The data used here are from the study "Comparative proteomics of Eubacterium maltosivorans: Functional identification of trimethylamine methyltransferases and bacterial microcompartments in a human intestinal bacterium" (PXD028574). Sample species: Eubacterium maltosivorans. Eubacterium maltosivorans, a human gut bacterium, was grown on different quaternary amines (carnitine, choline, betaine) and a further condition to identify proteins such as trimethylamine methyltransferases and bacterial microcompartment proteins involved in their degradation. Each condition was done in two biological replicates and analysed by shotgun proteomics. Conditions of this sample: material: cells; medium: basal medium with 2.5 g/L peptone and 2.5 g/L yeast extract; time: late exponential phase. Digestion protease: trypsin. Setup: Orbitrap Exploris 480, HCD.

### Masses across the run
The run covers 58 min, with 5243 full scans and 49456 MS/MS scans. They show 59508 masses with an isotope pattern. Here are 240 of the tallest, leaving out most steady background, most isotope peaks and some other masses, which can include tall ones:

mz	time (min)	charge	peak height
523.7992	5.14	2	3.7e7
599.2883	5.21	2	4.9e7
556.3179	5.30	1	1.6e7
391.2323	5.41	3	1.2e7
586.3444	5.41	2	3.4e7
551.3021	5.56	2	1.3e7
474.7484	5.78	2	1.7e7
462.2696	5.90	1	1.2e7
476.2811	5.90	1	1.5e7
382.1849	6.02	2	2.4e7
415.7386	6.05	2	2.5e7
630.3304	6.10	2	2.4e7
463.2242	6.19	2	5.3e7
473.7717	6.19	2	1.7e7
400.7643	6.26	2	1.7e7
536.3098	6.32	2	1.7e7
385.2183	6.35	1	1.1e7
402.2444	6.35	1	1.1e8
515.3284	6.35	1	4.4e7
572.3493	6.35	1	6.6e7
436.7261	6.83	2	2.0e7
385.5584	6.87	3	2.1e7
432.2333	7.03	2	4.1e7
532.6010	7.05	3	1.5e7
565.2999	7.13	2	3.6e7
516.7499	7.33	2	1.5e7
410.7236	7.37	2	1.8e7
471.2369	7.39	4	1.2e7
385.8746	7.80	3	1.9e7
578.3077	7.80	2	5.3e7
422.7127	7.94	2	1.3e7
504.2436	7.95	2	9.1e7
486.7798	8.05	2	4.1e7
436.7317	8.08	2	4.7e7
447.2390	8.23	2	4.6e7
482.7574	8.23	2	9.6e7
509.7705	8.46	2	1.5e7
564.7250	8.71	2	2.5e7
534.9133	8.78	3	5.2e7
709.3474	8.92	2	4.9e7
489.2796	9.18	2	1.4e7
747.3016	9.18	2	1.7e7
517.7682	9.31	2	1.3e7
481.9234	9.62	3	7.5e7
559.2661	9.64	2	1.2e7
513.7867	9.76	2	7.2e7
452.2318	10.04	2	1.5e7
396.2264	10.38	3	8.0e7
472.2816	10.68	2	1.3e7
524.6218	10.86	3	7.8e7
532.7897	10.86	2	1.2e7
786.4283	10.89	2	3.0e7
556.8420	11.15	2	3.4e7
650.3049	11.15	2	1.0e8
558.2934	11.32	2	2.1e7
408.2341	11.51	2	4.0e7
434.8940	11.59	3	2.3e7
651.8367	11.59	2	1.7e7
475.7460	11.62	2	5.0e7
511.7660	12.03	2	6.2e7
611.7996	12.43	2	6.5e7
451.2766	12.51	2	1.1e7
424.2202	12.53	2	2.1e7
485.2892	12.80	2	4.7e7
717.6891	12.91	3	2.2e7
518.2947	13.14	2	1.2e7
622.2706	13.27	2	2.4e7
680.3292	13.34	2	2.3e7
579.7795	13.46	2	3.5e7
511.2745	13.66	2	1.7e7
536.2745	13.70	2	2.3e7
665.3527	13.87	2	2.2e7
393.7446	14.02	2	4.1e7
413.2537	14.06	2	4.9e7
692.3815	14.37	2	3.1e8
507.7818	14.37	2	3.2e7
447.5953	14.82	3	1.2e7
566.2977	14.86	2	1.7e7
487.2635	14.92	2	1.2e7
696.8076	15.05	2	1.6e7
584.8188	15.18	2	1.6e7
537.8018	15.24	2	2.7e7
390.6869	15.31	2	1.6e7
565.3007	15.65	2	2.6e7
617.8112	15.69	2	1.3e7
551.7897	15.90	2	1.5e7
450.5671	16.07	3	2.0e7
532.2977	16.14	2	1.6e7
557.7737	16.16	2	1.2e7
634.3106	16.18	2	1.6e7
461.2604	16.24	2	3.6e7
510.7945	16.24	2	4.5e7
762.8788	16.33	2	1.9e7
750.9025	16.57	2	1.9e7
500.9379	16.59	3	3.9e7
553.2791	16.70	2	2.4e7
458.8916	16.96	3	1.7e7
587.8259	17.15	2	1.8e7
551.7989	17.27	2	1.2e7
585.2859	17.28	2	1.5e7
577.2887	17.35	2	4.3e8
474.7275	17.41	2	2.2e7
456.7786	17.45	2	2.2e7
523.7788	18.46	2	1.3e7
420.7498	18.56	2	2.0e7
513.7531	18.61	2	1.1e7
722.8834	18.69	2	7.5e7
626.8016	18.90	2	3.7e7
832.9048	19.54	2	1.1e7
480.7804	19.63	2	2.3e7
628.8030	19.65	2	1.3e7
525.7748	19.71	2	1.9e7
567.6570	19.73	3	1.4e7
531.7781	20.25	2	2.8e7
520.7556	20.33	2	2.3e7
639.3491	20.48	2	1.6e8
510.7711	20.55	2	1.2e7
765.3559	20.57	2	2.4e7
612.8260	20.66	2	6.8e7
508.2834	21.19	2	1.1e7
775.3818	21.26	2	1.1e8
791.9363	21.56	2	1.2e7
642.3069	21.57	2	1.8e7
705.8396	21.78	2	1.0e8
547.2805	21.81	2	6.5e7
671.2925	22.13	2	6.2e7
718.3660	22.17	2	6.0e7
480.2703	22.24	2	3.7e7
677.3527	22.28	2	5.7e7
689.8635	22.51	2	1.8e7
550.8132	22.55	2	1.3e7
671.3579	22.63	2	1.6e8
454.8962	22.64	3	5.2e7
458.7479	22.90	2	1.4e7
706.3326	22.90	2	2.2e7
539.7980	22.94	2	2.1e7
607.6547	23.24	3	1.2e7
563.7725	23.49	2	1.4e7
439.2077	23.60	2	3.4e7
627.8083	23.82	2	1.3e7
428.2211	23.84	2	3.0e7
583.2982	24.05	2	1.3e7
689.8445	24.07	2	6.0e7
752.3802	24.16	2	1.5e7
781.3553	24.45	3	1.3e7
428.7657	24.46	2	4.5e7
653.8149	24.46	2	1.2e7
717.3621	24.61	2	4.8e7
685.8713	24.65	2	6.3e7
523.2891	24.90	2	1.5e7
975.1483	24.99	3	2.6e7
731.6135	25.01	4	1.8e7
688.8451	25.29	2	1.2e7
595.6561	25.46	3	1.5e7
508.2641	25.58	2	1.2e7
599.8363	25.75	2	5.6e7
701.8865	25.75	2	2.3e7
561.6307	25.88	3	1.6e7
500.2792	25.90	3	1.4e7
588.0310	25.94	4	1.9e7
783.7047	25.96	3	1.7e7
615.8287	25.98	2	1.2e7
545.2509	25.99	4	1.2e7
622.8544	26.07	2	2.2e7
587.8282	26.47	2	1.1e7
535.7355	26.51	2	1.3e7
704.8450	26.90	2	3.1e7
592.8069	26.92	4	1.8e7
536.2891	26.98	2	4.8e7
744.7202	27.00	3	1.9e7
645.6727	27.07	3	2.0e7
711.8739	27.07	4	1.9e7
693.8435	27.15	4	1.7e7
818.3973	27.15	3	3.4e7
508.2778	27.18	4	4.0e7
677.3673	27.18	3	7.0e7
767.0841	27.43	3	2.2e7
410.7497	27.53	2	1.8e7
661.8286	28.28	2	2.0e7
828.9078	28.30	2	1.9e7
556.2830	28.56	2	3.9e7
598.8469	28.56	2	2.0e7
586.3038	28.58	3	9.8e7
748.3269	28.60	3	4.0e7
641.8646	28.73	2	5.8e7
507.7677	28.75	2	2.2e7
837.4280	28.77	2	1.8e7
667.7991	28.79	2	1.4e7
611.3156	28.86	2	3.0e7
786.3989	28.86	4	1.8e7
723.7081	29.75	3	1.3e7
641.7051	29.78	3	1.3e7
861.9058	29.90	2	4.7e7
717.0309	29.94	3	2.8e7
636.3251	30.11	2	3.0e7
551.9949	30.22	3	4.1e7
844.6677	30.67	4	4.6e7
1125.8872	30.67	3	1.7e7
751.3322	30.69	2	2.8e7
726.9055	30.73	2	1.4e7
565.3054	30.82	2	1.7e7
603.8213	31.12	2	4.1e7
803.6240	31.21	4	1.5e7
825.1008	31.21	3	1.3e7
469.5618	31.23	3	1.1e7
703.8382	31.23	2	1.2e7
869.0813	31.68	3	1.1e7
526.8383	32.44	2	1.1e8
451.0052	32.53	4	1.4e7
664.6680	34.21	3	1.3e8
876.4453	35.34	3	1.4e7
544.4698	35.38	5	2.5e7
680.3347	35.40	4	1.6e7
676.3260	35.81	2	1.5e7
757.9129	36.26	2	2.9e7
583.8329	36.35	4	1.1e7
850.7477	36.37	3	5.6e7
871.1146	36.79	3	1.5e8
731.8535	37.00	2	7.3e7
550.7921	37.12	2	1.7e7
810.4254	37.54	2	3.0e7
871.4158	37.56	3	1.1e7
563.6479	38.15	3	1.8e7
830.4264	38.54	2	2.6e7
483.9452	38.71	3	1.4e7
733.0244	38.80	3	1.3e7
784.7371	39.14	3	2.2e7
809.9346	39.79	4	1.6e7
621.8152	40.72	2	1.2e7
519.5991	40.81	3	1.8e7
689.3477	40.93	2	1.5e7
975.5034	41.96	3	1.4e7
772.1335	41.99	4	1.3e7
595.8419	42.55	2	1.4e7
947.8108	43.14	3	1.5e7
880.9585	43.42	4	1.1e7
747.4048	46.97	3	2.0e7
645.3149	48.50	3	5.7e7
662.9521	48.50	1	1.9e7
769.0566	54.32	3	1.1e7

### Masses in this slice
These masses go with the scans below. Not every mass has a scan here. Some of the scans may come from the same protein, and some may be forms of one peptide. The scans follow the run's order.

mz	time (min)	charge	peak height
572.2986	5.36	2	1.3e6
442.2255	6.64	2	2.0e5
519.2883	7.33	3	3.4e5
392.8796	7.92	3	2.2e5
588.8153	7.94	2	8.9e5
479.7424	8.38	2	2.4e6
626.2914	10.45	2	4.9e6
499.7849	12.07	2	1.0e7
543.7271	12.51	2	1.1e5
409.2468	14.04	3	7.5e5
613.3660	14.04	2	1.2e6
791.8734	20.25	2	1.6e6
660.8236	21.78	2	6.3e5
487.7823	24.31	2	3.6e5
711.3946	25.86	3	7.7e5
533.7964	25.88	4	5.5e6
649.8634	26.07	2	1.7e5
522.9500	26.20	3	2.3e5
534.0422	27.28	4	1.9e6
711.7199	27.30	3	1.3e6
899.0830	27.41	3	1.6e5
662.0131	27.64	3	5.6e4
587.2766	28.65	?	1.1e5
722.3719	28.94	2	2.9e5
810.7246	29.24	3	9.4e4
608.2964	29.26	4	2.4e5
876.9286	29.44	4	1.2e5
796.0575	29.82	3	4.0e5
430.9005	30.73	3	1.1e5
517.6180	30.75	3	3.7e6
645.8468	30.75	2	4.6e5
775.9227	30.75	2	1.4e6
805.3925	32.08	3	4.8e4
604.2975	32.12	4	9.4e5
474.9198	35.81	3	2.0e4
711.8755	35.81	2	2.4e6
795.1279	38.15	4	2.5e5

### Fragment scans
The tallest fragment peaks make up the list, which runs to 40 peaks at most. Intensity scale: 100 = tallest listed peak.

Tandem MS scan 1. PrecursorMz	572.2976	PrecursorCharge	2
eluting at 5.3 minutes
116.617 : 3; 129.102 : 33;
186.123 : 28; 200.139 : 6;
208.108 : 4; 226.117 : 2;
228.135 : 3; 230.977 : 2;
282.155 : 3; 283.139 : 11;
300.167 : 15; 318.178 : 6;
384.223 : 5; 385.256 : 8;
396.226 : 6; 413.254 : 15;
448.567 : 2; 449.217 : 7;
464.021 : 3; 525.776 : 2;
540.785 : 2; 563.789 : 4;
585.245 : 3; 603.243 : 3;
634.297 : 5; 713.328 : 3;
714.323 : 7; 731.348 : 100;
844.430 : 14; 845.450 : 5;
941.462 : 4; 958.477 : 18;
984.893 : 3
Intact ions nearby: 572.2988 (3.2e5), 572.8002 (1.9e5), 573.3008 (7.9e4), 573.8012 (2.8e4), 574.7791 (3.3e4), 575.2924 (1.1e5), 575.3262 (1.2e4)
Plausible peptides:
* GKNLPGQMGNK - 99%
Ion assignments:
| m/z | ion |
|---|---|
| 129.10 | y_1-H2O+ |
| 186.12 | b_2+ |
| 200.14 | int(NL-CO) |
| 228.14 | int(NL) |
| 282.16 | b_3-H2O+ |
| 283.14 | b_3-NH3+ |
| 300.17 | b_3+ |
| 318.18 | y_3+ |
| 385.26 | a_4+ |
| 396.23 | b_4-NH3+ |
| 413.25 | b_4+ |
| 449.22 | y_4+ |
| 563.79 | parent-NH3++ |
| 585.25 | int(PGQMGN) |
| 634.30 | y_6+ |
| 714.32 | y_7-NH3+ |
| 731.35 | y_7+ |
| 844.43 | y_8+ |
| 958.48 | y_9+ |

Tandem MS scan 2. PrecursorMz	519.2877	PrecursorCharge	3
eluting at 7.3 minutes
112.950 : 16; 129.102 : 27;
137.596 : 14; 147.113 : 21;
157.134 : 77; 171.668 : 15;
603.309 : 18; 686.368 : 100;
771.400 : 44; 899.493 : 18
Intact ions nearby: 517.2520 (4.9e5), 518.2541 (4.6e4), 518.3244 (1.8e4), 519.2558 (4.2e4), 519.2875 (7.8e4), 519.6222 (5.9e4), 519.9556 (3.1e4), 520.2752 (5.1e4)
Plausible peptides:
* ALGTGEKKPAPEMVK - 90%
Ion assignments:
| m/z | ion |
|---|---|
| 129.10 | y_1-H2O+ |
| 147.11 | y_1+ |
| 157.13 | a_2+ |
| 603.31 | y_5+ |
| 686.37 | y_13++ |
| 771.40 | y_7+ |
| 899.49 | y_8+ |

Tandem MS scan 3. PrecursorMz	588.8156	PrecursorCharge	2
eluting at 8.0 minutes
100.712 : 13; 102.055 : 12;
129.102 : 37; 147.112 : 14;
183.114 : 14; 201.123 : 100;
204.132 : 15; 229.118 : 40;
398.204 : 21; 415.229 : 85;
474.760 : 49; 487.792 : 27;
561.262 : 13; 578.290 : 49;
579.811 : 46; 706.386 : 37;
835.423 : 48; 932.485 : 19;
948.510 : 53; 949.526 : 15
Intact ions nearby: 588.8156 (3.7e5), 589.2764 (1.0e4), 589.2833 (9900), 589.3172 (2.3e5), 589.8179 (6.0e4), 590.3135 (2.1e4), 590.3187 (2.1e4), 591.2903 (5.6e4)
Plausible peptides:
* EVLEKYPNGK - 99%
Ion assignments:
| m/z | ion |
|---|---|
| 102.06 | a_1+ |
| 129.10 | y_1-H2O+ |
| 147.11 | y_1+ |
| 201.12 | a_2+ |
| 204.13 | y_2+ |
| 229.12 | b_2+ |
| 398.20 | y_4-NH3+ |
| 415.23 | y_4+ |
| 474.76 | y_8++ |
| 561.26 | y_5-NH3+ |
| 578.29 | y_5+ |
| 579.81 | parent-H2O++ |
| 706.39 | y_6+ |
| 835.42 | y_7+ |
| 948.51 | y_8+ |

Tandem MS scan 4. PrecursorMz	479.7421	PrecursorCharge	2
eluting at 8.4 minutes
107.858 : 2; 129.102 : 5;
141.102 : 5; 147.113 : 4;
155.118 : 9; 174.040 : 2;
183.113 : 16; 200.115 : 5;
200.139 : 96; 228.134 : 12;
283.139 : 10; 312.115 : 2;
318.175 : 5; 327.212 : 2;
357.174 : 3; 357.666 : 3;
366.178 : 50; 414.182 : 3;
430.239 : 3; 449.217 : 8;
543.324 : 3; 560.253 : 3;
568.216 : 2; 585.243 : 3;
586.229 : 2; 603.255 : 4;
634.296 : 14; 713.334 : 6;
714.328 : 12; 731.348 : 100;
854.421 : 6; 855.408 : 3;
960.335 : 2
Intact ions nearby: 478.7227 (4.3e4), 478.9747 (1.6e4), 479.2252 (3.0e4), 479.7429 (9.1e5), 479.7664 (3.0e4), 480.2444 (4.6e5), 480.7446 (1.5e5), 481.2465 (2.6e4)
Compared with scan 1, this peptide measures about 185.11 Da lighter. Recurring here: that scan's y_3+, y_4+, y_6+ and y_7+.
Plausible peptides:
* NLPGQMGNK - 99%
Ion assignments:
| m/z | ion |
|---|---|
| 129.10 | y_1-H2O+ |
| 147.11 | y_1+ |
| 200.14 | a_2+ |
| 228.13 | b_2+ |
| 283.14 | int(PGQ) |
| 318.18 | y_3+ |
| 357.67 | y_7-NH3++ |
| 366.18 | y_7++ |
| 414.18 | int(PGQM) |
| 449.22 | y_4+ |
| 560.25 | y_5-NH3+ |
| 585.24 | int(PGQMGN) |
| 634.30 | y_6+ |
| 714.33 | y_7-NH3+ |
| 731.35 | y_7+ |

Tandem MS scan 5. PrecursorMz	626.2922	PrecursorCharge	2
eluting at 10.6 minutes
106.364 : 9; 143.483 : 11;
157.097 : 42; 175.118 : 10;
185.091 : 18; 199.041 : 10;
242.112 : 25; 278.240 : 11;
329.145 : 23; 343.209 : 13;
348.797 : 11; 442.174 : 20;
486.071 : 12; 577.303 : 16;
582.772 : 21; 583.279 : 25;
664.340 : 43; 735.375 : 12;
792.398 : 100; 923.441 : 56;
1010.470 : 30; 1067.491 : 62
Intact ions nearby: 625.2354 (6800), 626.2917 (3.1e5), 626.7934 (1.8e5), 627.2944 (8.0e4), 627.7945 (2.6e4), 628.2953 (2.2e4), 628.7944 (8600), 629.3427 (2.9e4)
Plausible peptides:
* SPGSMGASAYPAR - 99%
Ion assignments:
| m/z | ion |
|---|---|
| 157.10 | a_2+ |
| 175.12 | y_1+ |
| 185.09 | b_2+ |
| 242.11 | b_3+ |
| 329.15 | b_4+ |
| 343.21 | y_3+ |
| 442.17 | b_5-H2O+ |
| 577.30 | y_5+ |
| 582.77 | y_12++ |
| 583.28 | y_12++ isotope |
| 664.34 | y_6+ |
| 735.38 | y_7+ |
| 792.40 | y_8+ |
| 923.44 | y_9+ |
| 1010.47 | y_10+ |
| 1067.49 | y_11+ |

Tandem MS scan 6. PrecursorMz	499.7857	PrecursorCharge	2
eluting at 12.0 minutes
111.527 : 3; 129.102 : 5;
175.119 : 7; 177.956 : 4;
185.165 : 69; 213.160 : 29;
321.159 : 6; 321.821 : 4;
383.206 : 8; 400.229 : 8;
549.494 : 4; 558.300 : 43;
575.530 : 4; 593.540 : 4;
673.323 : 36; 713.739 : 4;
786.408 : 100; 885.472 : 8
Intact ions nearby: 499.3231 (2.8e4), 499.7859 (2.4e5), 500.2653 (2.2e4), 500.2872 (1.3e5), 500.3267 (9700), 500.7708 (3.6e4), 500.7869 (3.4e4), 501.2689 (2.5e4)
Plausible peptides:
* IVLDGTPQR - 99%
Ion assignments:
| m/z | ion |
|---|---|
| 175.12 | y_1+ |
| 185.17 | a_2+ |
| 213.16 | b_2+ |
| 383.21 | y_3-NH3+ |
| 400.23 | y_3+ |
| 558.30 | y_5+ |
| 673.32 | y_6+ |
| 786.41 | y_7+ |
| 885.47 | y_8+ |

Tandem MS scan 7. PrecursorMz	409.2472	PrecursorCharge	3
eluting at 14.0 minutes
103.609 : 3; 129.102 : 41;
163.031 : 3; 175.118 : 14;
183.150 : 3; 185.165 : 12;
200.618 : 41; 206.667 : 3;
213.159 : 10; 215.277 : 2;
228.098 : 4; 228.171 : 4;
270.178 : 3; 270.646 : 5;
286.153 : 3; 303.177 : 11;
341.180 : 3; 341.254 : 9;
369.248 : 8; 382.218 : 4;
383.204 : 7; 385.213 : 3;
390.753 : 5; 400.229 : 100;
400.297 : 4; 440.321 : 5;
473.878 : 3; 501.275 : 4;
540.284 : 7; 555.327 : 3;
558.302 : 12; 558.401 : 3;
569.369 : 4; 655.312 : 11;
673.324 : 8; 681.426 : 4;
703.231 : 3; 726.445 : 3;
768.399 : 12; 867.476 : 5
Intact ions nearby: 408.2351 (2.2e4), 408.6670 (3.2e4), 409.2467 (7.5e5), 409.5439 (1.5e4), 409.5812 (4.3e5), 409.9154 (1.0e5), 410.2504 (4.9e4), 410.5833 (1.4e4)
Relative to scan 6, the neutral mass is about 227.16 Da heavier. Shared peaks include scan 6's y_1+, y_3+, y_5+ and y_6+. Moved by the same mass: scan 6's b_2+ to 440.32 (b_4+ here).
Plausible peptides:
* VKIVLDGTPQR - 98%
Ion assignments:
| m/z | ion |
|---|---|
| 175.12 | y_1+ |
| 185.17 | int(IV-CO) |
| 200.62 | y_3++ |
| 213.16 | int(IV) |
| 228.17 | b_2+ |
| 270.65 | y_5-H2O++ |
| 286.15 | y_2-NH3+ |
| 303.18 | y_2+ |
| 341.25 | b_3+ |
| 382.22 | y_3-H2O+ |
| 383.20 | y_3-NH3+ |
| 400.23 | y_3+ |
| 440.32 | b_4+ |
| 501.28 | y_4+ |
| 540.28 | y_5-H2O+ |
| 558.30 | y_5+ |
| 655.31 | y_6-H2O+ |
| 673.32 | y_6+ |
| 768.40 | y_7-H2O+ |
| 867.48 | y_8-H2O+ |

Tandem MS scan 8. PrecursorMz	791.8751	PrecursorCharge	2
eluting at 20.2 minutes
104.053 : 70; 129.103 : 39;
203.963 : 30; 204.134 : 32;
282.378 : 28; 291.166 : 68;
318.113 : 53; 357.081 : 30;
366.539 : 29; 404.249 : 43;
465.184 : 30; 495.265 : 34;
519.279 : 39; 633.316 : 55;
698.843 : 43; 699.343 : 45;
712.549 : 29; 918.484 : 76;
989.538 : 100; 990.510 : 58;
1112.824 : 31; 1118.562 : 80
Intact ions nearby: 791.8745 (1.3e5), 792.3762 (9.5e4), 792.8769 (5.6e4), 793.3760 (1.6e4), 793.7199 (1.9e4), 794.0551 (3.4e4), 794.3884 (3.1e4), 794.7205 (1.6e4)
Plausible peptides:
* ADMFEAGDKVDISGK - 99%
Ion assignments:
| m/z | ion |
|---|---|
| 104.05 | immonium M |
| 129.10 | y_1-H2O+ |
| 204.13 | y_2+ |
| 291.17 | y_3+ |
| 318.11 | b_3+ |
| 404.25 | y_4+ |
| 465.18 | b_4+ |
| 495.27 | y_10++ |
| 519.28 | y_5+ |
| 633.32 | y_12++ |
| 698.84 | y_13++ |
| 699.34 | y_13++ isotope |
| 918.48 | y_9+ |
| 989.54 | y_10+ |
| 1118.56 | y_11+ |

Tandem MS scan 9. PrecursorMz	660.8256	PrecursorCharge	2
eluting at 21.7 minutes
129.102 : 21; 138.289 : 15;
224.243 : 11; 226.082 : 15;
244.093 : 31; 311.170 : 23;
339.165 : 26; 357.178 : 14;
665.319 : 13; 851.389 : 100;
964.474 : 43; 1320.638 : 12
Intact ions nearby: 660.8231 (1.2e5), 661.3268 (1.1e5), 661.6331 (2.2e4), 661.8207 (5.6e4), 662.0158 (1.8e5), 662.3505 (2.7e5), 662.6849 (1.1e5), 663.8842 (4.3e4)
Plausible peptides:
* ENLLGEEGQGFK - 90%
Ion assignments:
| m/z | ion |
|---|---|
| 129.10 | y_1-H2O+ |
| 226.08 | b_2-H2O+ |
| 244.09 | b_2+ |
| 339.17 | b_3-H2O+ |
| 357.18 | b_3+ |
| 665.32 | y_6+ |
| 851.39 | y_8+ |
| 964.47 | y_9+ |
| 1320.64 | parent+ |

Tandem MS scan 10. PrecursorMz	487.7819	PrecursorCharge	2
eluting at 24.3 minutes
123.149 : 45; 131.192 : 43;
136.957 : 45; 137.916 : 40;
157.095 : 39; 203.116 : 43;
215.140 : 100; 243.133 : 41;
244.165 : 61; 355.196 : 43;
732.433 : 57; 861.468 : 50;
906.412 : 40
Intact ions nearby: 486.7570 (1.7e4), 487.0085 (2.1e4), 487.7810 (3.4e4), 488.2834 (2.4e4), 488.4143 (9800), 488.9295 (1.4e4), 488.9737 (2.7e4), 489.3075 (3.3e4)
Plausible peptides:
* IEFIVEPK - 80%
Ion assignments:
| m/z | ion |
|---|---|
| 215.14 | a_2+ |
| 243.13 | b_2+ |
| 244.17 | y_2+ |
| 355.20 | y_3-H2O+ |
| 732.43 | y_6+ |
| 861.47 | y_7+ |

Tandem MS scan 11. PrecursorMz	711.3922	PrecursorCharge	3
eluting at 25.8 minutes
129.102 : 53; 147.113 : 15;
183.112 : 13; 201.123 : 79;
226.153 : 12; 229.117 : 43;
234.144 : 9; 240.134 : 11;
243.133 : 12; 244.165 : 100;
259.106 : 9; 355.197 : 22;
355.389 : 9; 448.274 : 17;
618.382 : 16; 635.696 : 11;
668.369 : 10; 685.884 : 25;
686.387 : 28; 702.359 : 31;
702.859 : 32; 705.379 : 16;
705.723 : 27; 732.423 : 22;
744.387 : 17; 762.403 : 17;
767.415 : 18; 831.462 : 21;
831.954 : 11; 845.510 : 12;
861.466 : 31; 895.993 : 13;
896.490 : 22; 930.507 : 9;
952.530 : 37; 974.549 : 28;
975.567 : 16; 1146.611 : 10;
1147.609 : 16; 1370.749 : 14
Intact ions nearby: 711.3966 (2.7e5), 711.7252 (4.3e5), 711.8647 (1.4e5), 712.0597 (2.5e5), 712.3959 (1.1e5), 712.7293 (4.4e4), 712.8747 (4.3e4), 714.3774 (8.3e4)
Compared with scan 3, the neutral mass is about 955.54 Da heavier. Recurring here: scan 3's b_2+ and y_1+. Shifted by that mass, divided by the ion's charge: that scan's y_4+ to 1370.75 (y_12+ here), y_8++ to 952.53 (y_16++ here).
Plausible peptides:
* EVLEKYPNGKIEFIVEPK - 99%
Ion assignments:
| m/z | ion |
|---|---|
| 129.10 | y_1-H2O+ |
| 147.11 | y_1+ |
| 201.12 | a_2+ |
| 226.15 | y_2-H2O+ |
| 229.12 | b_2+ |
| 243.13 | int(LE) |
| 244.17 | y_2+ |
| 355.20 | y_3-H2O+ |
| 685.88 | y_12++ |
| 686.39 | y_12++ isotope |
| 705.38 | parent-H2O+++ |
| 732.42 | y_6+ |
| 744.39 | b_6-H2O+ |
| 762.40 | b_6+ |
| 767.42 | y_13++ |
| 831.46 | y_14++ |
| 861.47 | y_7+ |
| 895.99 | y_15++ |
| 896.49 | y_15++ isotope |
| 952.53 | y_16++ |
| 974.55 | y_8+ |
| 1370.75 | y_12+ |

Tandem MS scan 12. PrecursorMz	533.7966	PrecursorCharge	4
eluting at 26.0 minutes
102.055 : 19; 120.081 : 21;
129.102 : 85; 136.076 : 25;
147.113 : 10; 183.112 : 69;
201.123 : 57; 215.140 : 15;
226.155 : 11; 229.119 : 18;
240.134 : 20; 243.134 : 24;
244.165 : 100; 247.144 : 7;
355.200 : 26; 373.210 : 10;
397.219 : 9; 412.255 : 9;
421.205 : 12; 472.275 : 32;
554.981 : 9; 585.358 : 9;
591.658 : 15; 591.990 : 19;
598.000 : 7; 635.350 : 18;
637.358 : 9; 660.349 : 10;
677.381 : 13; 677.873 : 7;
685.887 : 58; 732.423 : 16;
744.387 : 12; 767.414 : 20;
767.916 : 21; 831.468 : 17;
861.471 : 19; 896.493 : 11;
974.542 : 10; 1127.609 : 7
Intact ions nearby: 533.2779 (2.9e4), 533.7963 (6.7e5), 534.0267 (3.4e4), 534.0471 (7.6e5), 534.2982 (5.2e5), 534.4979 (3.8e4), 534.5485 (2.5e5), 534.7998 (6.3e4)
The same neutral mass as scan 11, in a different charge state and at about the same time. The peaks in common include that scan's y_1+, y_2+, y_6+, y_7+, y_8+, y_12++, y_13++ and y_14++.
Plausible peptides:
* EVLEKYPNGKIEFIVEPK - 99%
Ion assignments:
| m/z | ion |
|---|---|
| 102.06 | a_1+ |
| 120.08 | immonium F |
| 129.10 | y_1-H2O+ |
| 136.08 | immonium Y |
| 147.11 | y_1+ |
| 201.12 | a_2+ |
| 215.14 | int(LE-CO) |
| 226.16 | y_2-H2O+ |
| 229.12 | b_2+ |
| 243.13 | int(LE) |
| 244.17 | y_2+ |
| 355.20 | y_3-H2O+ |
| 373.21 | y_3+ |
| 397.22 | int(PNGK) |
| 421.21 | int(EKY) |
| 472.28 | y_4+ |
| 585.36 | y_5+ |
| 635.35 | y_16+++ |
| 637.36 | y_11++ |
| 677.38 | y_12-NH3++ |
| 685.89 | y_12++ |
| 732.42 | y_6+ |
| 744.39 | b_6-H2O+ |
| 767.41 | y_13++ |
| 767.92 | y_13++ isotope |
| 831.47 | y_14++ |
| 861.47 | y_7+ |
| 974.54 | y_8+ |

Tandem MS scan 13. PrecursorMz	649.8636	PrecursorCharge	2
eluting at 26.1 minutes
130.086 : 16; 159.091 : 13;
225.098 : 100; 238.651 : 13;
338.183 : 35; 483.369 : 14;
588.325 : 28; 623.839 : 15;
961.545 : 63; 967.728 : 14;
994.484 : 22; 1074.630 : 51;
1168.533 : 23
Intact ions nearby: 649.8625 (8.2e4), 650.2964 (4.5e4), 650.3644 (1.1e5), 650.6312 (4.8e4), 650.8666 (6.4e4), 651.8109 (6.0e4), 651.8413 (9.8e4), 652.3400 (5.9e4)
Plausible peptides:
* SHLFEQVGLIR - 60%
Ion assignments:
| m/z | ion |
|---|---|
| 225.10 | b_2+ |
| 338.18 | b_3+ |
| 961.55 | y_8+ |
| 994.48 | b_9-NH3+ |
| 1074.63 | y_9+ |

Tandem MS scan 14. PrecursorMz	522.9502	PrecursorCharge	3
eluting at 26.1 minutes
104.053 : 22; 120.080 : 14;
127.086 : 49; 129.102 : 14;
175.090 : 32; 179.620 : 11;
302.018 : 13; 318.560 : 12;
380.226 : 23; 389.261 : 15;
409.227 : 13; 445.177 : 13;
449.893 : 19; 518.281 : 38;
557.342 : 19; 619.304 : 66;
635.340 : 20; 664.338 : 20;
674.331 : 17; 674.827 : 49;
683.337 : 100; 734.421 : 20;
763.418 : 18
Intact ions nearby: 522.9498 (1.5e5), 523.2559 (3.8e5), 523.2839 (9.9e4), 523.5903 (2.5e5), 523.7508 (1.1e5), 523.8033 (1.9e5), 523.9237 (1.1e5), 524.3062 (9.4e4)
Plausible peptides:
* KFLPAEM(ox)VNFNIK - 90%
Ion assignments:
| m/z | ion |
|---|---|
| 104.05 | immonium M |
| 120.08 | immonium F |
| 129.10 | y_1-H2O+ |
| 389.26 | b_3+ |
| 557.34 | b_5+ |
| 635.34 | y_5+ |
| 734.42 | y_6+ |

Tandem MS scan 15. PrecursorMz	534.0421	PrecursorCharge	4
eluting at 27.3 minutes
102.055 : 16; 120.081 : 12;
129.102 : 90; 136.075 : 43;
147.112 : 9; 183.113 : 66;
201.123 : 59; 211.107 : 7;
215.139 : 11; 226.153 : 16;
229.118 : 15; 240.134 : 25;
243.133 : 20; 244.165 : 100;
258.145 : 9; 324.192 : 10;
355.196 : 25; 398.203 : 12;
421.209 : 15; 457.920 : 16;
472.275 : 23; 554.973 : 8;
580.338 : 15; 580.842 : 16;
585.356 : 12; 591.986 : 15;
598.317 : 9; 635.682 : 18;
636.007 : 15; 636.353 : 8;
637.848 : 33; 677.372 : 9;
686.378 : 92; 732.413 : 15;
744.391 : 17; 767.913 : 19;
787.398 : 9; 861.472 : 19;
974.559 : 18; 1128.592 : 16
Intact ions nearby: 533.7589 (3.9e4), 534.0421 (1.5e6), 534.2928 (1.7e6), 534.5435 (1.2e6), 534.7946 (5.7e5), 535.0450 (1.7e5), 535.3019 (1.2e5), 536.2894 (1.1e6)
Compared with scan 12, the neutral mass is about 0.98 Da heavier. Recurring here: scan 12's b_2+, y_1+, y_2+, y_4+, y_5+, y_7+ and y_8+. Moved by the same mass, divided by the ion's charge: that scan's y_11++ to 637.85, y_12++ to 686.38, y_13++ to 767.91, y_16+++ to 635.68.
Plausible peptides:
* EVLEKYPN(deam)GKIEFIVEPK - 99%
Ion assignments:
| m/z | ion |
|---|---|
| 102.06 | a_1+ |
| 120.08 | immonium F |
| 129.10 | y_1-H2O+ |
| 136.08 | immonium Y |
| 147.11 | y_1+ |
| 201.12 | a_2+ |
| 211.11 | b_2-H2O+ |
| 215.14 | int(LE-CO) |
| 226.15 | y_2-H2O+ |
| 229.12 | b_2+ |
| 240.13 | int(EK-H2O) |
| 243.13 | int(LE) |
| 244.17 | y_2+ |
| 258.15 | int(EK) |
| 324.19 | b_3-H2O+ |
| 355.20 | y_3-H2O+ |
| 398.20 | int(PN(deam)GK) |
| 421.21 | int(EKY) |
| 457.92 | y_12+++ |
| 472.28 | y_4+ |
| 554.97 | y_14+++ |
| 580.34 | y_10++ |
| 580.84 | y_10++ isotope |
| 585.36 | y_5+ |
| 635.68 | y_16+++ |
| 637.85 | y_11++ |
| 677.37 | y_12-H2O++ |
| 686.38 | y_12++ |
| 744.39 | b_6-H2O+ |
| 767.91 | y_13++ |
| 861.47 | y_7+ |
| 974.56 | y_8+ |

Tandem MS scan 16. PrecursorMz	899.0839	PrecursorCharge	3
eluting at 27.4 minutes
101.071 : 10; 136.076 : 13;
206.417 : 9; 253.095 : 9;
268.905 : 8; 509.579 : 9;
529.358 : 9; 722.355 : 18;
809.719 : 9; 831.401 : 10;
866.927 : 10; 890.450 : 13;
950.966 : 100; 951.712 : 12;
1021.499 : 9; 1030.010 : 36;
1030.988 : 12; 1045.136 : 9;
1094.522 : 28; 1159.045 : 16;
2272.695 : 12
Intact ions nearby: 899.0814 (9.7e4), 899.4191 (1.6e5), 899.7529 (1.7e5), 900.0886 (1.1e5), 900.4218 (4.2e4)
Plausible peptides:
* YSQEEGTPAAAFPNQVDEAVMERR - 90%
Ion assignments:
| m/z | ion |
|---|---|
| 101.07 | immonium Q |
| 136.08 | immonium Y |
| 722.36 | y_12++ |
| 831.40 | y_14++ |
| 866.93 | y_15++ |
| 890.45 | y_7+ |
| 950.97 | y_17++ |
| 1021.50 | y_19-NH3++ |
| 1030.01 | y_19++ |
| 1094.52 | y_20++ |
| 1159.05 | y_21++ |

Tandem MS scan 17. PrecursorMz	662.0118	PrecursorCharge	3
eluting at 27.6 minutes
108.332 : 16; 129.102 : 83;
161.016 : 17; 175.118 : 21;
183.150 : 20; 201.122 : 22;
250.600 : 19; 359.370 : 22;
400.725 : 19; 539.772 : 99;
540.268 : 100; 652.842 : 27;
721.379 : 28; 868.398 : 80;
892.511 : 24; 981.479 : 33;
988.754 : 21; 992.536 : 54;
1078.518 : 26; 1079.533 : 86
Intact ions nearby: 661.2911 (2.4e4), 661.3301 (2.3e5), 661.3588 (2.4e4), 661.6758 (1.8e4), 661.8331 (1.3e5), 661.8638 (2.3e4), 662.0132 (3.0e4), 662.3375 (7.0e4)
Plausible peptides: none found

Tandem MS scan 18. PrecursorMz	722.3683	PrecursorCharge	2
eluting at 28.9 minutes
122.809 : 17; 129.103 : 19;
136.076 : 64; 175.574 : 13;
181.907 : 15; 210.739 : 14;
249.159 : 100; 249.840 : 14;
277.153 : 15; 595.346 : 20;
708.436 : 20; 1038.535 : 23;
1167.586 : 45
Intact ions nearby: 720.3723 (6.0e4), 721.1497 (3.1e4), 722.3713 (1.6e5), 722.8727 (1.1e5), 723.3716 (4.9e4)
Plausible peptides:
* YIEDNTITAYLK - 90%
Ion assignments:
| m/z | ion |
|---|---|
| 129.10 | y_1-H2O+ |
| 136.08 | immonium Y |
| 249.16 | a_2+ |
| 277.15 | b_2+ |
| 595.35 | y_5+ |
| 708.44 | y_6+ |
| 1038.54 | y_9+ |
| 1167.59 | y_10+ |

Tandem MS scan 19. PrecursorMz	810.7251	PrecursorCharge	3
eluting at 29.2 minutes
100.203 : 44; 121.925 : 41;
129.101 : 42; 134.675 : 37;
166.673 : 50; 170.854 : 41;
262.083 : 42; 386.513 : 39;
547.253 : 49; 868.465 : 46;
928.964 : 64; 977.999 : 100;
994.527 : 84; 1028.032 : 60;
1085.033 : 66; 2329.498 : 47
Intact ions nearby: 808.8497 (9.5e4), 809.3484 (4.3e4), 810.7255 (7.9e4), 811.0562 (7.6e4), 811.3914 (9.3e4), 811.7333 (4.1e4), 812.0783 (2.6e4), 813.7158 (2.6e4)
Plausible peptides:
* NM(ox)DVDGYEAIQLAYGDVKEKR - 60%
Ion assignments:
| m/z | ion |
|---|---|
| 262.08 | b_2+ |
| 978.00 | y_17++ |
| 994.53 | y_8+ |
| 1085.03 | y_19++ |

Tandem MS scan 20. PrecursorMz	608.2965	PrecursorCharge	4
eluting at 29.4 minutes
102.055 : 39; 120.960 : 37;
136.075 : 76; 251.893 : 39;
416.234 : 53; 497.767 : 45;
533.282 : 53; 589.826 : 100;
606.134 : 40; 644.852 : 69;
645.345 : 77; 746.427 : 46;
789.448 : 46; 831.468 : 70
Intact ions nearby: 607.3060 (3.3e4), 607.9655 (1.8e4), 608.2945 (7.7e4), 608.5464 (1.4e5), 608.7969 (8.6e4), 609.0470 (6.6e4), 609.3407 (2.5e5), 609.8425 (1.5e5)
Plausible peptides:
* NM(ox)DVDGYEAIQLAYGDVKEKR - 60%
Ion assignments:
| m/z | ion |
|---|---|
| 102.06 | immonium E |
| 136.08 | immonium Y |
| 416.23 | y_7++ |
| 497.77 | y_8++ |
| 533.28 | y_9++ |
| 589.83 | y_10++ |
| 644.85 | y_11-H2O++ |
| 645.35 | y_11-NH3++ |
| 831.47 | y_7+ |

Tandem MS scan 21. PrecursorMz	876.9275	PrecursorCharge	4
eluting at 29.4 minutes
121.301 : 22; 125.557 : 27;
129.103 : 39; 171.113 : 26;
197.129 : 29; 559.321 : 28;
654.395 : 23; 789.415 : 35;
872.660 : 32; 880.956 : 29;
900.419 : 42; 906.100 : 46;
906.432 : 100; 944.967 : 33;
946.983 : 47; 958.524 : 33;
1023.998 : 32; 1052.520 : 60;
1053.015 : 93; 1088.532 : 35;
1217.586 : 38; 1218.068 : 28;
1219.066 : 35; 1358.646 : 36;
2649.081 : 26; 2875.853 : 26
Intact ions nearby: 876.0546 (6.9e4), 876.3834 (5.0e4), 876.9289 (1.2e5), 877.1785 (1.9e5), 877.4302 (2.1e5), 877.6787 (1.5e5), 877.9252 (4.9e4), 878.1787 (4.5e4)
Plausible peptides:
* IGAFGLTEPNAGSDAGGTETTAIDKGDHYLLNGNK - 90%
Ion assignments:
| m/z | ion |
|---|---|
| 129.10 | y_1-H2O+ |
| 171.11 | b_2+ |
| 559.32 | b_6+ |
| 789.42 | b_8+ |
| 872.66 | parent-NH3++++ |
| 906.10 | y_27+++ |
| 906.43 | y_27+++ isotope |
| 944.97 | y_17++ |
| 958.52 | y_8+ |
| 1024.00 | y_19++ |
| 1052.52 | y_20++ |
| 1053.02 | y_20++ isotope |
| 1088.53 | y_32+++ |
| 1217.59 | y_24++ |
| 1358.65 | y_27++ |

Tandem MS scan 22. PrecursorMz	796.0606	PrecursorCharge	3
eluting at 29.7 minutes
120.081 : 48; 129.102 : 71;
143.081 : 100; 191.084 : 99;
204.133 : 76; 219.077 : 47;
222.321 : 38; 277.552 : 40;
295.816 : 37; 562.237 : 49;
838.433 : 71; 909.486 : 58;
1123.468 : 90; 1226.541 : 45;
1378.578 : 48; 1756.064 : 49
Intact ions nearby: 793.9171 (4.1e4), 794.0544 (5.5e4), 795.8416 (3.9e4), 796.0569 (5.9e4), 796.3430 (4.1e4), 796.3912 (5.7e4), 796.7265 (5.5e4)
Plausible peptides:
* KNMDVDGYEAIQLAYGDVKEK - 60%
Ion assignments:
| m/z | ion |
|---|---|
| 129.10 | y_1-H2O+ |
| 562.24 | b_10++ |
| 838.43 | y_7+ |
| 909.49 | y_8+ |
| 1123.47 | b_10+ |

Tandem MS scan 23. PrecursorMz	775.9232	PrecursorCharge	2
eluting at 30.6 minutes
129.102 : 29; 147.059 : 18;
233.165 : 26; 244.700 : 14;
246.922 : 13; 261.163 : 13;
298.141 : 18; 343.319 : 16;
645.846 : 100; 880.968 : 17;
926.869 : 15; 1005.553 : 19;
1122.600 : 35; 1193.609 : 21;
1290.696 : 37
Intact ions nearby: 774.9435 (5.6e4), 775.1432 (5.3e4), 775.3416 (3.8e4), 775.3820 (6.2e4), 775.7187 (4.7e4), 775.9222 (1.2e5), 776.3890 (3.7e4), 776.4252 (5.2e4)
Plausible peptides:
* FLPAEMVNFNIKK - 60%
Ion assignments:
| m/z | ion |
|---|---|
| 129.10 | y_1-H2O+ |
| 233.17 | a_2+ |
| 261.16 | b_2+ |
| 298.14 | int(PAE) |
| 645.85 | y_11++ |
| 1122.60 | y_9+ |
| 1290.70 | y_11+ |

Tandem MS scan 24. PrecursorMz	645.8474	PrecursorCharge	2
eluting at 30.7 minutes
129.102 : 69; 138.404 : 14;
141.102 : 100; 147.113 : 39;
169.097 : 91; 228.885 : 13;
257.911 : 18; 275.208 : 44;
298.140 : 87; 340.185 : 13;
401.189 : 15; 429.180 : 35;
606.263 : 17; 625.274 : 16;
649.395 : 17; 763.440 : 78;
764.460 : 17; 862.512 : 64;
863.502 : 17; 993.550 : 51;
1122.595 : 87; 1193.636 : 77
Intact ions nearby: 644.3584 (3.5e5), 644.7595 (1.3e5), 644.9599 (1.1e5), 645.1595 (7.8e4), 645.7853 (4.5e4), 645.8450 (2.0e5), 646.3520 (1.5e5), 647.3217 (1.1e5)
Plausible peptides:
* PAEMVNFNIKK - 99%
Ion assignments:
| m/z | ion |
|---|---|
| 129.10 | y_1-H2O+ |
| 141.10 | a_2+ |
| 147.11 | y_1+ |
| 169.10 | b_2+ |
| 275.21 | y_2+ |
| 298.14 | b_3+ |
| 429.18 | b_4+ |
| 625.27 | b_6-NH3+ |
| 649.40 | y_5+ |
| 763.44 | y_6+ |
| 862.51 | y_7+ |
| 993.55 | y_8+ |
| 1122.60 | y_9+ |
| 1193.64 | y_10+ |

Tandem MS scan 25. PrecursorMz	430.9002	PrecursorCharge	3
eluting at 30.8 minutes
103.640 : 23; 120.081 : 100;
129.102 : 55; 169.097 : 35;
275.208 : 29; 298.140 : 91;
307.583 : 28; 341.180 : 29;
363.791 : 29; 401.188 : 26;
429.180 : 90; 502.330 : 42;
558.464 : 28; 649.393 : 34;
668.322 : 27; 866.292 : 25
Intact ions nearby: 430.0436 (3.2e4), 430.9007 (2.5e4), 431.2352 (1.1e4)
The same neutral mass as scan 24, in a different charge state and at about the same time. Recurring here: that scan's b_2+, b_3+, b_4+ and y_2+.
Plausible peptides:
* PAEMVNFNIKK - 99%
Ion assignments:
| m/z | ion |
|---|---|
| 120.08 | immonium F |
| 129.10 | y_1-H2O+ |
| 169.10 | b_2+ |
| 275.21 | y_2+ |
| 298.14 | b_3+ |
| 401.19 | a_4+ |
| 429.18 | b_4+ |
| 502.33 | y_4+ |

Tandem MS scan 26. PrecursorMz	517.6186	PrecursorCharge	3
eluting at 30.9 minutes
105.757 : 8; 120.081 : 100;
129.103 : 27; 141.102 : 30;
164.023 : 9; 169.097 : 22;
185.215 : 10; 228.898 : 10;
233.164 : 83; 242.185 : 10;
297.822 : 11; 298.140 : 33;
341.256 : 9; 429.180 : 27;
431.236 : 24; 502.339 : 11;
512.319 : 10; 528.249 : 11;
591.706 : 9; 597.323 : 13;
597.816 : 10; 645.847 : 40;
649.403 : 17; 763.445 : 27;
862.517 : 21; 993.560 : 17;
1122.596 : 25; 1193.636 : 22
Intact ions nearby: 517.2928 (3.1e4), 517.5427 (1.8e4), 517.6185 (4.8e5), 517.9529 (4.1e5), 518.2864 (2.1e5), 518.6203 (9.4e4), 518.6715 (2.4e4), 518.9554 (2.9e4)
Relative to scan 24, this peptide measures about 260.15 Da heavier. The two peak together, so the shorter may have broken off the longer in the ion source. Shared peaks include that scan's y_5+, y_6+, y_7+, y_8+, y_9+ and y_10+.
Plausible peptides:
* FLPAEMVNFNIKK - 99%
Ion assignments:
| m/z | ion |
|---|---|
| 120.08 | immonium F |
| 129.10 | y_1-H2O+ |
| 141.10 | int(PA-CO) |
| 169.10 | int(PA) |
| 233.16 | a_2+ |
| 242.19 | int(IK) |
| 298.14 | int(PAE) |
| 429.18 | int(PAEM) |
| 502.34 | y_4+ |
| 528.25 | int(PAEMV) |
| 597.32 | y_10++ |
| 645.85 | y_11++ |
| 649.40 | y_5+ |
| 763.45 | y_6+ |
| 862.52 | y_7+ |
| 993.56 | y_8+ |
| 1122.60 | y_9+ |
| 1193.64 | y_10+ |

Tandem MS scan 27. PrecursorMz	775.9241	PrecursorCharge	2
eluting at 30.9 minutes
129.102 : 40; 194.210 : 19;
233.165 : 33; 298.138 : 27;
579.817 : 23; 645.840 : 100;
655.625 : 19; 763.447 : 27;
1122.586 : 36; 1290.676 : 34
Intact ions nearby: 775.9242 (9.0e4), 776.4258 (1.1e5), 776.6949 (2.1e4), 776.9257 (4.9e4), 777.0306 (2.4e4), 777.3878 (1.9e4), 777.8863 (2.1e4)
Same neutral mass as scan 26, in a different charge state and at about the same time. The peaks in common include that scan's y_6+, y_9+ and y_11++.
Plausible peptides:
* FLPAEMVNFNIKK - 90%
Ion assignments:
| m/z | ion |
|---|---|
| 129.10 | y_1-H2O+ |
| 233.17 | a_2+ |
| 298.14 | int(PAE) |
| 645.84 | y_11++ |
| 763.45 | y_6+ |
| 1122.59 | y_9+ |
| 1290.68 | y_11+ |

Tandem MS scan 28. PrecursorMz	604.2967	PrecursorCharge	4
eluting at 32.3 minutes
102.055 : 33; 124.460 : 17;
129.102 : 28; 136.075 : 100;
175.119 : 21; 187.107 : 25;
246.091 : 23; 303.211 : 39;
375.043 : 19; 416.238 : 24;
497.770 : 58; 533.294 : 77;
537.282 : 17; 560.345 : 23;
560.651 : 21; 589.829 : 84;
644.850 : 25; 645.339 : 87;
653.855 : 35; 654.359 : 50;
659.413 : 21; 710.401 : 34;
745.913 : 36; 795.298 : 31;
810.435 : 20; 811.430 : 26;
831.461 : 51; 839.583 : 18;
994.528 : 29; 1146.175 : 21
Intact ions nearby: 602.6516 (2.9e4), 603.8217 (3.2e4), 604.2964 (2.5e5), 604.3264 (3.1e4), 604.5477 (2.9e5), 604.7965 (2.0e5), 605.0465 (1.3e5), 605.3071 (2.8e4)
Plausible peptides:
* NMDVDGYEAIQLAYGDVKEKR - 99%
Ion assignments:
| m/z | ion |
|---|---|
| 102.06 | immonium E |
| 136.08 | immonium Y |
| 175.12 | y_1+ |
| 246.09 | b_2+ |
| 303.21 | y_2+ |
| 416.24 | y_7++ |
| 497.77 | y_8++ |
| 533.29 | y_9++ |
| 560.35 | y_4+ |
| 589.83 | y_10++ |
| 644.85 | y_11-H2O++ |
| 645.34 | y_11-NH3++ |
| 653.86 | y_11++ |
| 654.36 | y_11++ isotope |
| 659.41 | y_5+ |
| 710.40 | y_12++ |
| 745.91 | y_13++ |
| 795.30 | b_7+ |
| 810.44 | y_14++ |
| 831.46 | y_7+ |
| 994.53 | y_8+ |

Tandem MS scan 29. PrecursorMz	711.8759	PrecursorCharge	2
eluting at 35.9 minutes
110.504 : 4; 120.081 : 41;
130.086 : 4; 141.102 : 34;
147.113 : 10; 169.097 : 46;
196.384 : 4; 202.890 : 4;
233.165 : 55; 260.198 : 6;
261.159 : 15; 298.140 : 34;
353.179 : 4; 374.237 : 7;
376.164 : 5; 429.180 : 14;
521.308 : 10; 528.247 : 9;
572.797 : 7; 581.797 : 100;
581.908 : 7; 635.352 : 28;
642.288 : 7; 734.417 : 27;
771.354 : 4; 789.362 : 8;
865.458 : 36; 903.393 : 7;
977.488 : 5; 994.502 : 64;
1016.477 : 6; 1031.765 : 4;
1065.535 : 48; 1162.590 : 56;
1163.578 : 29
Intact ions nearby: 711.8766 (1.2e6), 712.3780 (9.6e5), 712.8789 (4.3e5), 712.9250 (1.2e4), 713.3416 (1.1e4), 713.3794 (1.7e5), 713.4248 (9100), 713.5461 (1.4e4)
Relative to scan 27, this peptide measures about 128.10 Da lighter. Shifted by that mass, divided by the ion's charge: scan 27's y_6+ to 635.35 (y_5+ here), y_9+ to 994.50 (y_8+ here), y_11+ to 1162.59 (y_10+ here), y_11++ to 581.80 (y_10++ here).
Plausible peptides:
* FLPAEMVNFNIK - 99%
Ion assignments:
| m/z | ion |
|---|---|
| 120.08 | immonium F |
| 130.09 | y_1-NH3+ |
| 141.10 | int(PA-CO) |
| 147.11 | y_1+ |
| 169.10 | int(PA) |
| 233.17 | a_2+ |
| 260.20 | y_2+ |
| 261.16 | b_2+ |
| 298.14 | int(PAE) |
| 374.24 | y_3+ |
| 429.18 | int(PAEM) |
| 521.31 | y_4+ |
| 528.25 | int(PAEMV) |
| 572.80 | y_10-H2O++ |
| 581.80 | y_10++ |
| 635.35 | y_5+ |
| 642.29 | int(PAEMVN) |
| 734.42 | y_6+ |
| 865.46 | y_7+ |
| 994.50 | y_8+ |
| 1065.54 | y_9+ |
| 1162.59 | y_10+ |

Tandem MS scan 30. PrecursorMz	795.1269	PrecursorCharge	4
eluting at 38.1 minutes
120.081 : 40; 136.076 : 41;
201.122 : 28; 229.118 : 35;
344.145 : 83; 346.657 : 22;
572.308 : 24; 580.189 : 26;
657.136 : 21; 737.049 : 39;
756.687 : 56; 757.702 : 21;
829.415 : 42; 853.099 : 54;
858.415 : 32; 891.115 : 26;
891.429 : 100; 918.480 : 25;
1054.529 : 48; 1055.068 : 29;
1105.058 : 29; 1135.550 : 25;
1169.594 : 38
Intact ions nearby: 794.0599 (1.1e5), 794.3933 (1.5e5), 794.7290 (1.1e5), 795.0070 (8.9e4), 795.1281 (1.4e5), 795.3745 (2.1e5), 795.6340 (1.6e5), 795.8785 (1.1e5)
Plausible peptides:
* LDDYDAFETGQVIKADMFEAGDKVDISGK - 90%
Ion assignments:
| m/z | ion |
|---|---|
| 120.08 | immonium F |
| 136.08 | immonium Y |
| 201.12 | a_2+ |
| 229.12 | b_2+ |
| 344.15 | b_3+ |
| 737.05 | y_21+++ |
| 891.12 | y_25+++ |
| 891.43 | b_16++ |
| 918.48 | y_9+ |
| 1054.53 | y_20++ |
| 1105.06 | y_21++ |
| 1169.59 | y_22++ |

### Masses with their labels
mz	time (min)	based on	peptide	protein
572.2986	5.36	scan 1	GKNLPGQMGNK	rplC
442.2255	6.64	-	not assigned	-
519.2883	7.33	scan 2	ALGTGEKKPAPEMVK	Acyl-CoA dehydrogenase (A0A4V1GLI8)
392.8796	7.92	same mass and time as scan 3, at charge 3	EVLEKYPNGK	FAD-dependent oxidoreductase (A0A4P9C973)
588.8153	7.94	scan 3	EVLEKYPNGK	FAD-dependent oxidoreductase (A0A4P9C973)
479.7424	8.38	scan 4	NLPGQMGNK	rplC
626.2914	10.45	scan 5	SPGSMGASAYPAR	rplC
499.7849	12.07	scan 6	IVLDGTPQR	rpmB
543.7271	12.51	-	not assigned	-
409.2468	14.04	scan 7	VKIVLDGTPQR	rpmB
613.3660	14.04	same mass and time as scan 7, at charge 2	VKIVLDGTPQR	rpmB
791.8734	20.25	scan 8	ADMFEAGDKVDISGK	rplC
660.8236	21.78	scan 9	ENLLGEEGQGFK	Acyl-CoA dehydrogenase (A0A4V1GLI8)
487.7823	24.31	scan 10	IEFIVEPK (uncertain)	FAD-dependent oxidoreductase (A0A4P9C973), if the peptide is right
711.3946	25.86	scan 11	EVLEKYPNGKIEFIVEPK	FAD-dependent oxidoreductase (A0A4P9C973)
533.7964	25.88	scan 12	EVLEKYPNGKIEFIVEPK	FAD-dependent oxidoreductase (A0A4P9C973)
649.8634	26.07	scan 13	SHLFEQVGLIR (uncertain)	rimO, if the peptide is right
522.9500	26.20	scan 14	KFLPAEM(ox)VNFNIK	FAD-dependent oxidoreductase (A0A4P9C973)
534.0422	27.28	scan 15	EVLEKYPN(deam)GKIEFIVEPK	FAD-dependent oxidoreductase (A0A4P9C973)
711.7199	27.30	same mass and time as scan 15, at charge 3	EVLEKYPN(deam)GKIEFIVEPK	FAD-dependent oxidoreductase (A0A4P9C973)
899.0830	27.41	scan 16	YSQEEGTPAAAFPNQVDEAVMERR	rimO
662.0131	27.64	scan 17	not assigned	-
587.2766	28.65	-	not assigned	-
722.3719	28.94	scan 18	YIEDNTITAYLK	rimO
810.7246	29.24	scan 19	NM(ox)DVDGYEAIQLAYGDVKEKR (uncertain)	rplC, if the peptide is right
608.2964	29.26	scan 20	NM(ox)DVDGYEAIQLAYGDVKEKR (uncertain)	rplC, if the peptide is right
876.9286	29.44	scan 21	IGAFGLTEPNAGSDAGGTETTAIDKGDHYLLNGNK	Acyl-CoA dehydrogenase (A0A4V1GLI8)
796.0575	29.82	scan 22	KNMDVDGYEAIQLAYGDVKEK (uncertain)	rplC, if the peptide is right
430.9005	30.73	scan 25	PAEMVNFNIKK	FAD-dependent oxidoreductase (A0A4P9C973)
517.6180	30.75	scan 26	FLPAEMVNFNIKK	FAD-dependent oxidoreductase (A0A4P9C973)
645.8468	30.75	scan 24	PAEMVNFNIKK	FAD-dependent oxidoreductase (A0A4P9C973)
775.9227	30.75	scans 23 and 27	FLPAEMVNFNIKK	FAD-dependent oxidoreductase (A0A4P9C973)
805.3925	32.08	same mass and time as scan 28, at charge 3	NMDVDGYEAIQLAYGDVKEKR	rplC
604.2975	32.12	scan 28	NMDVDGYEAIQLAYGDVKEKR	rplC
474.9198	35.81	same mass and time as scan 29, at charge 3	FLPAEMVNFNIK	FAD-dependent oxidoreductase (A0A4P9C973)
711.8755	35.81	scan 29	FLPAEMVNFNIK	FAD-dependent oxidoreductase (A0A4P9C973)
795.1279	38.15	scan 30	LDDYDAFETGQVIKADMFEAGDKVDISGK	rplC

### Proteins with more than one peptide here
- Scans 1, 4, 5, 8, 28 and 30: 6 peptides of Large ribosomal subunit protein uL3 (rplC, A0A4P9C888). These scans cover residues 40-60, 85-113, 142-154 and 158-168 of its 209 residues. Scans 19, 20 and 22 may belong here too.
- Scans 2, 9 and 21: 3 peptides of Acyl-CoA dehydrogenase (CPZ25_000965, A0A4V1GLI8). These scans cover residues 120-154, 222-233 and 558-572 of its 640 residues.
- Scans 3, 11, 12, 14, 15, 24, 25, 26, 27 and 29: 6 peptides of FAD-dependent oxidoreductase (CPZ25_007860, A0A4P9C973). These scans cover residues 389-420 of its 424 residues. Scans 10 and 23 may belong here too.
- Scans 6 and 7: 2 peptides of Large ribosomal subunit protein bL28 (rpmB, A0A4P9C6C1). These scans cover residues 36-46 of its 62 residues.
- Scans 16 and 18: 2 peptides of Ribosomal protein uS12 methylthiotransferase RimO (rimO, A0A4V1GLM5). These scans cover residues 140-151 and 335-358 of its 446 residues. Scan 13 may belong here too.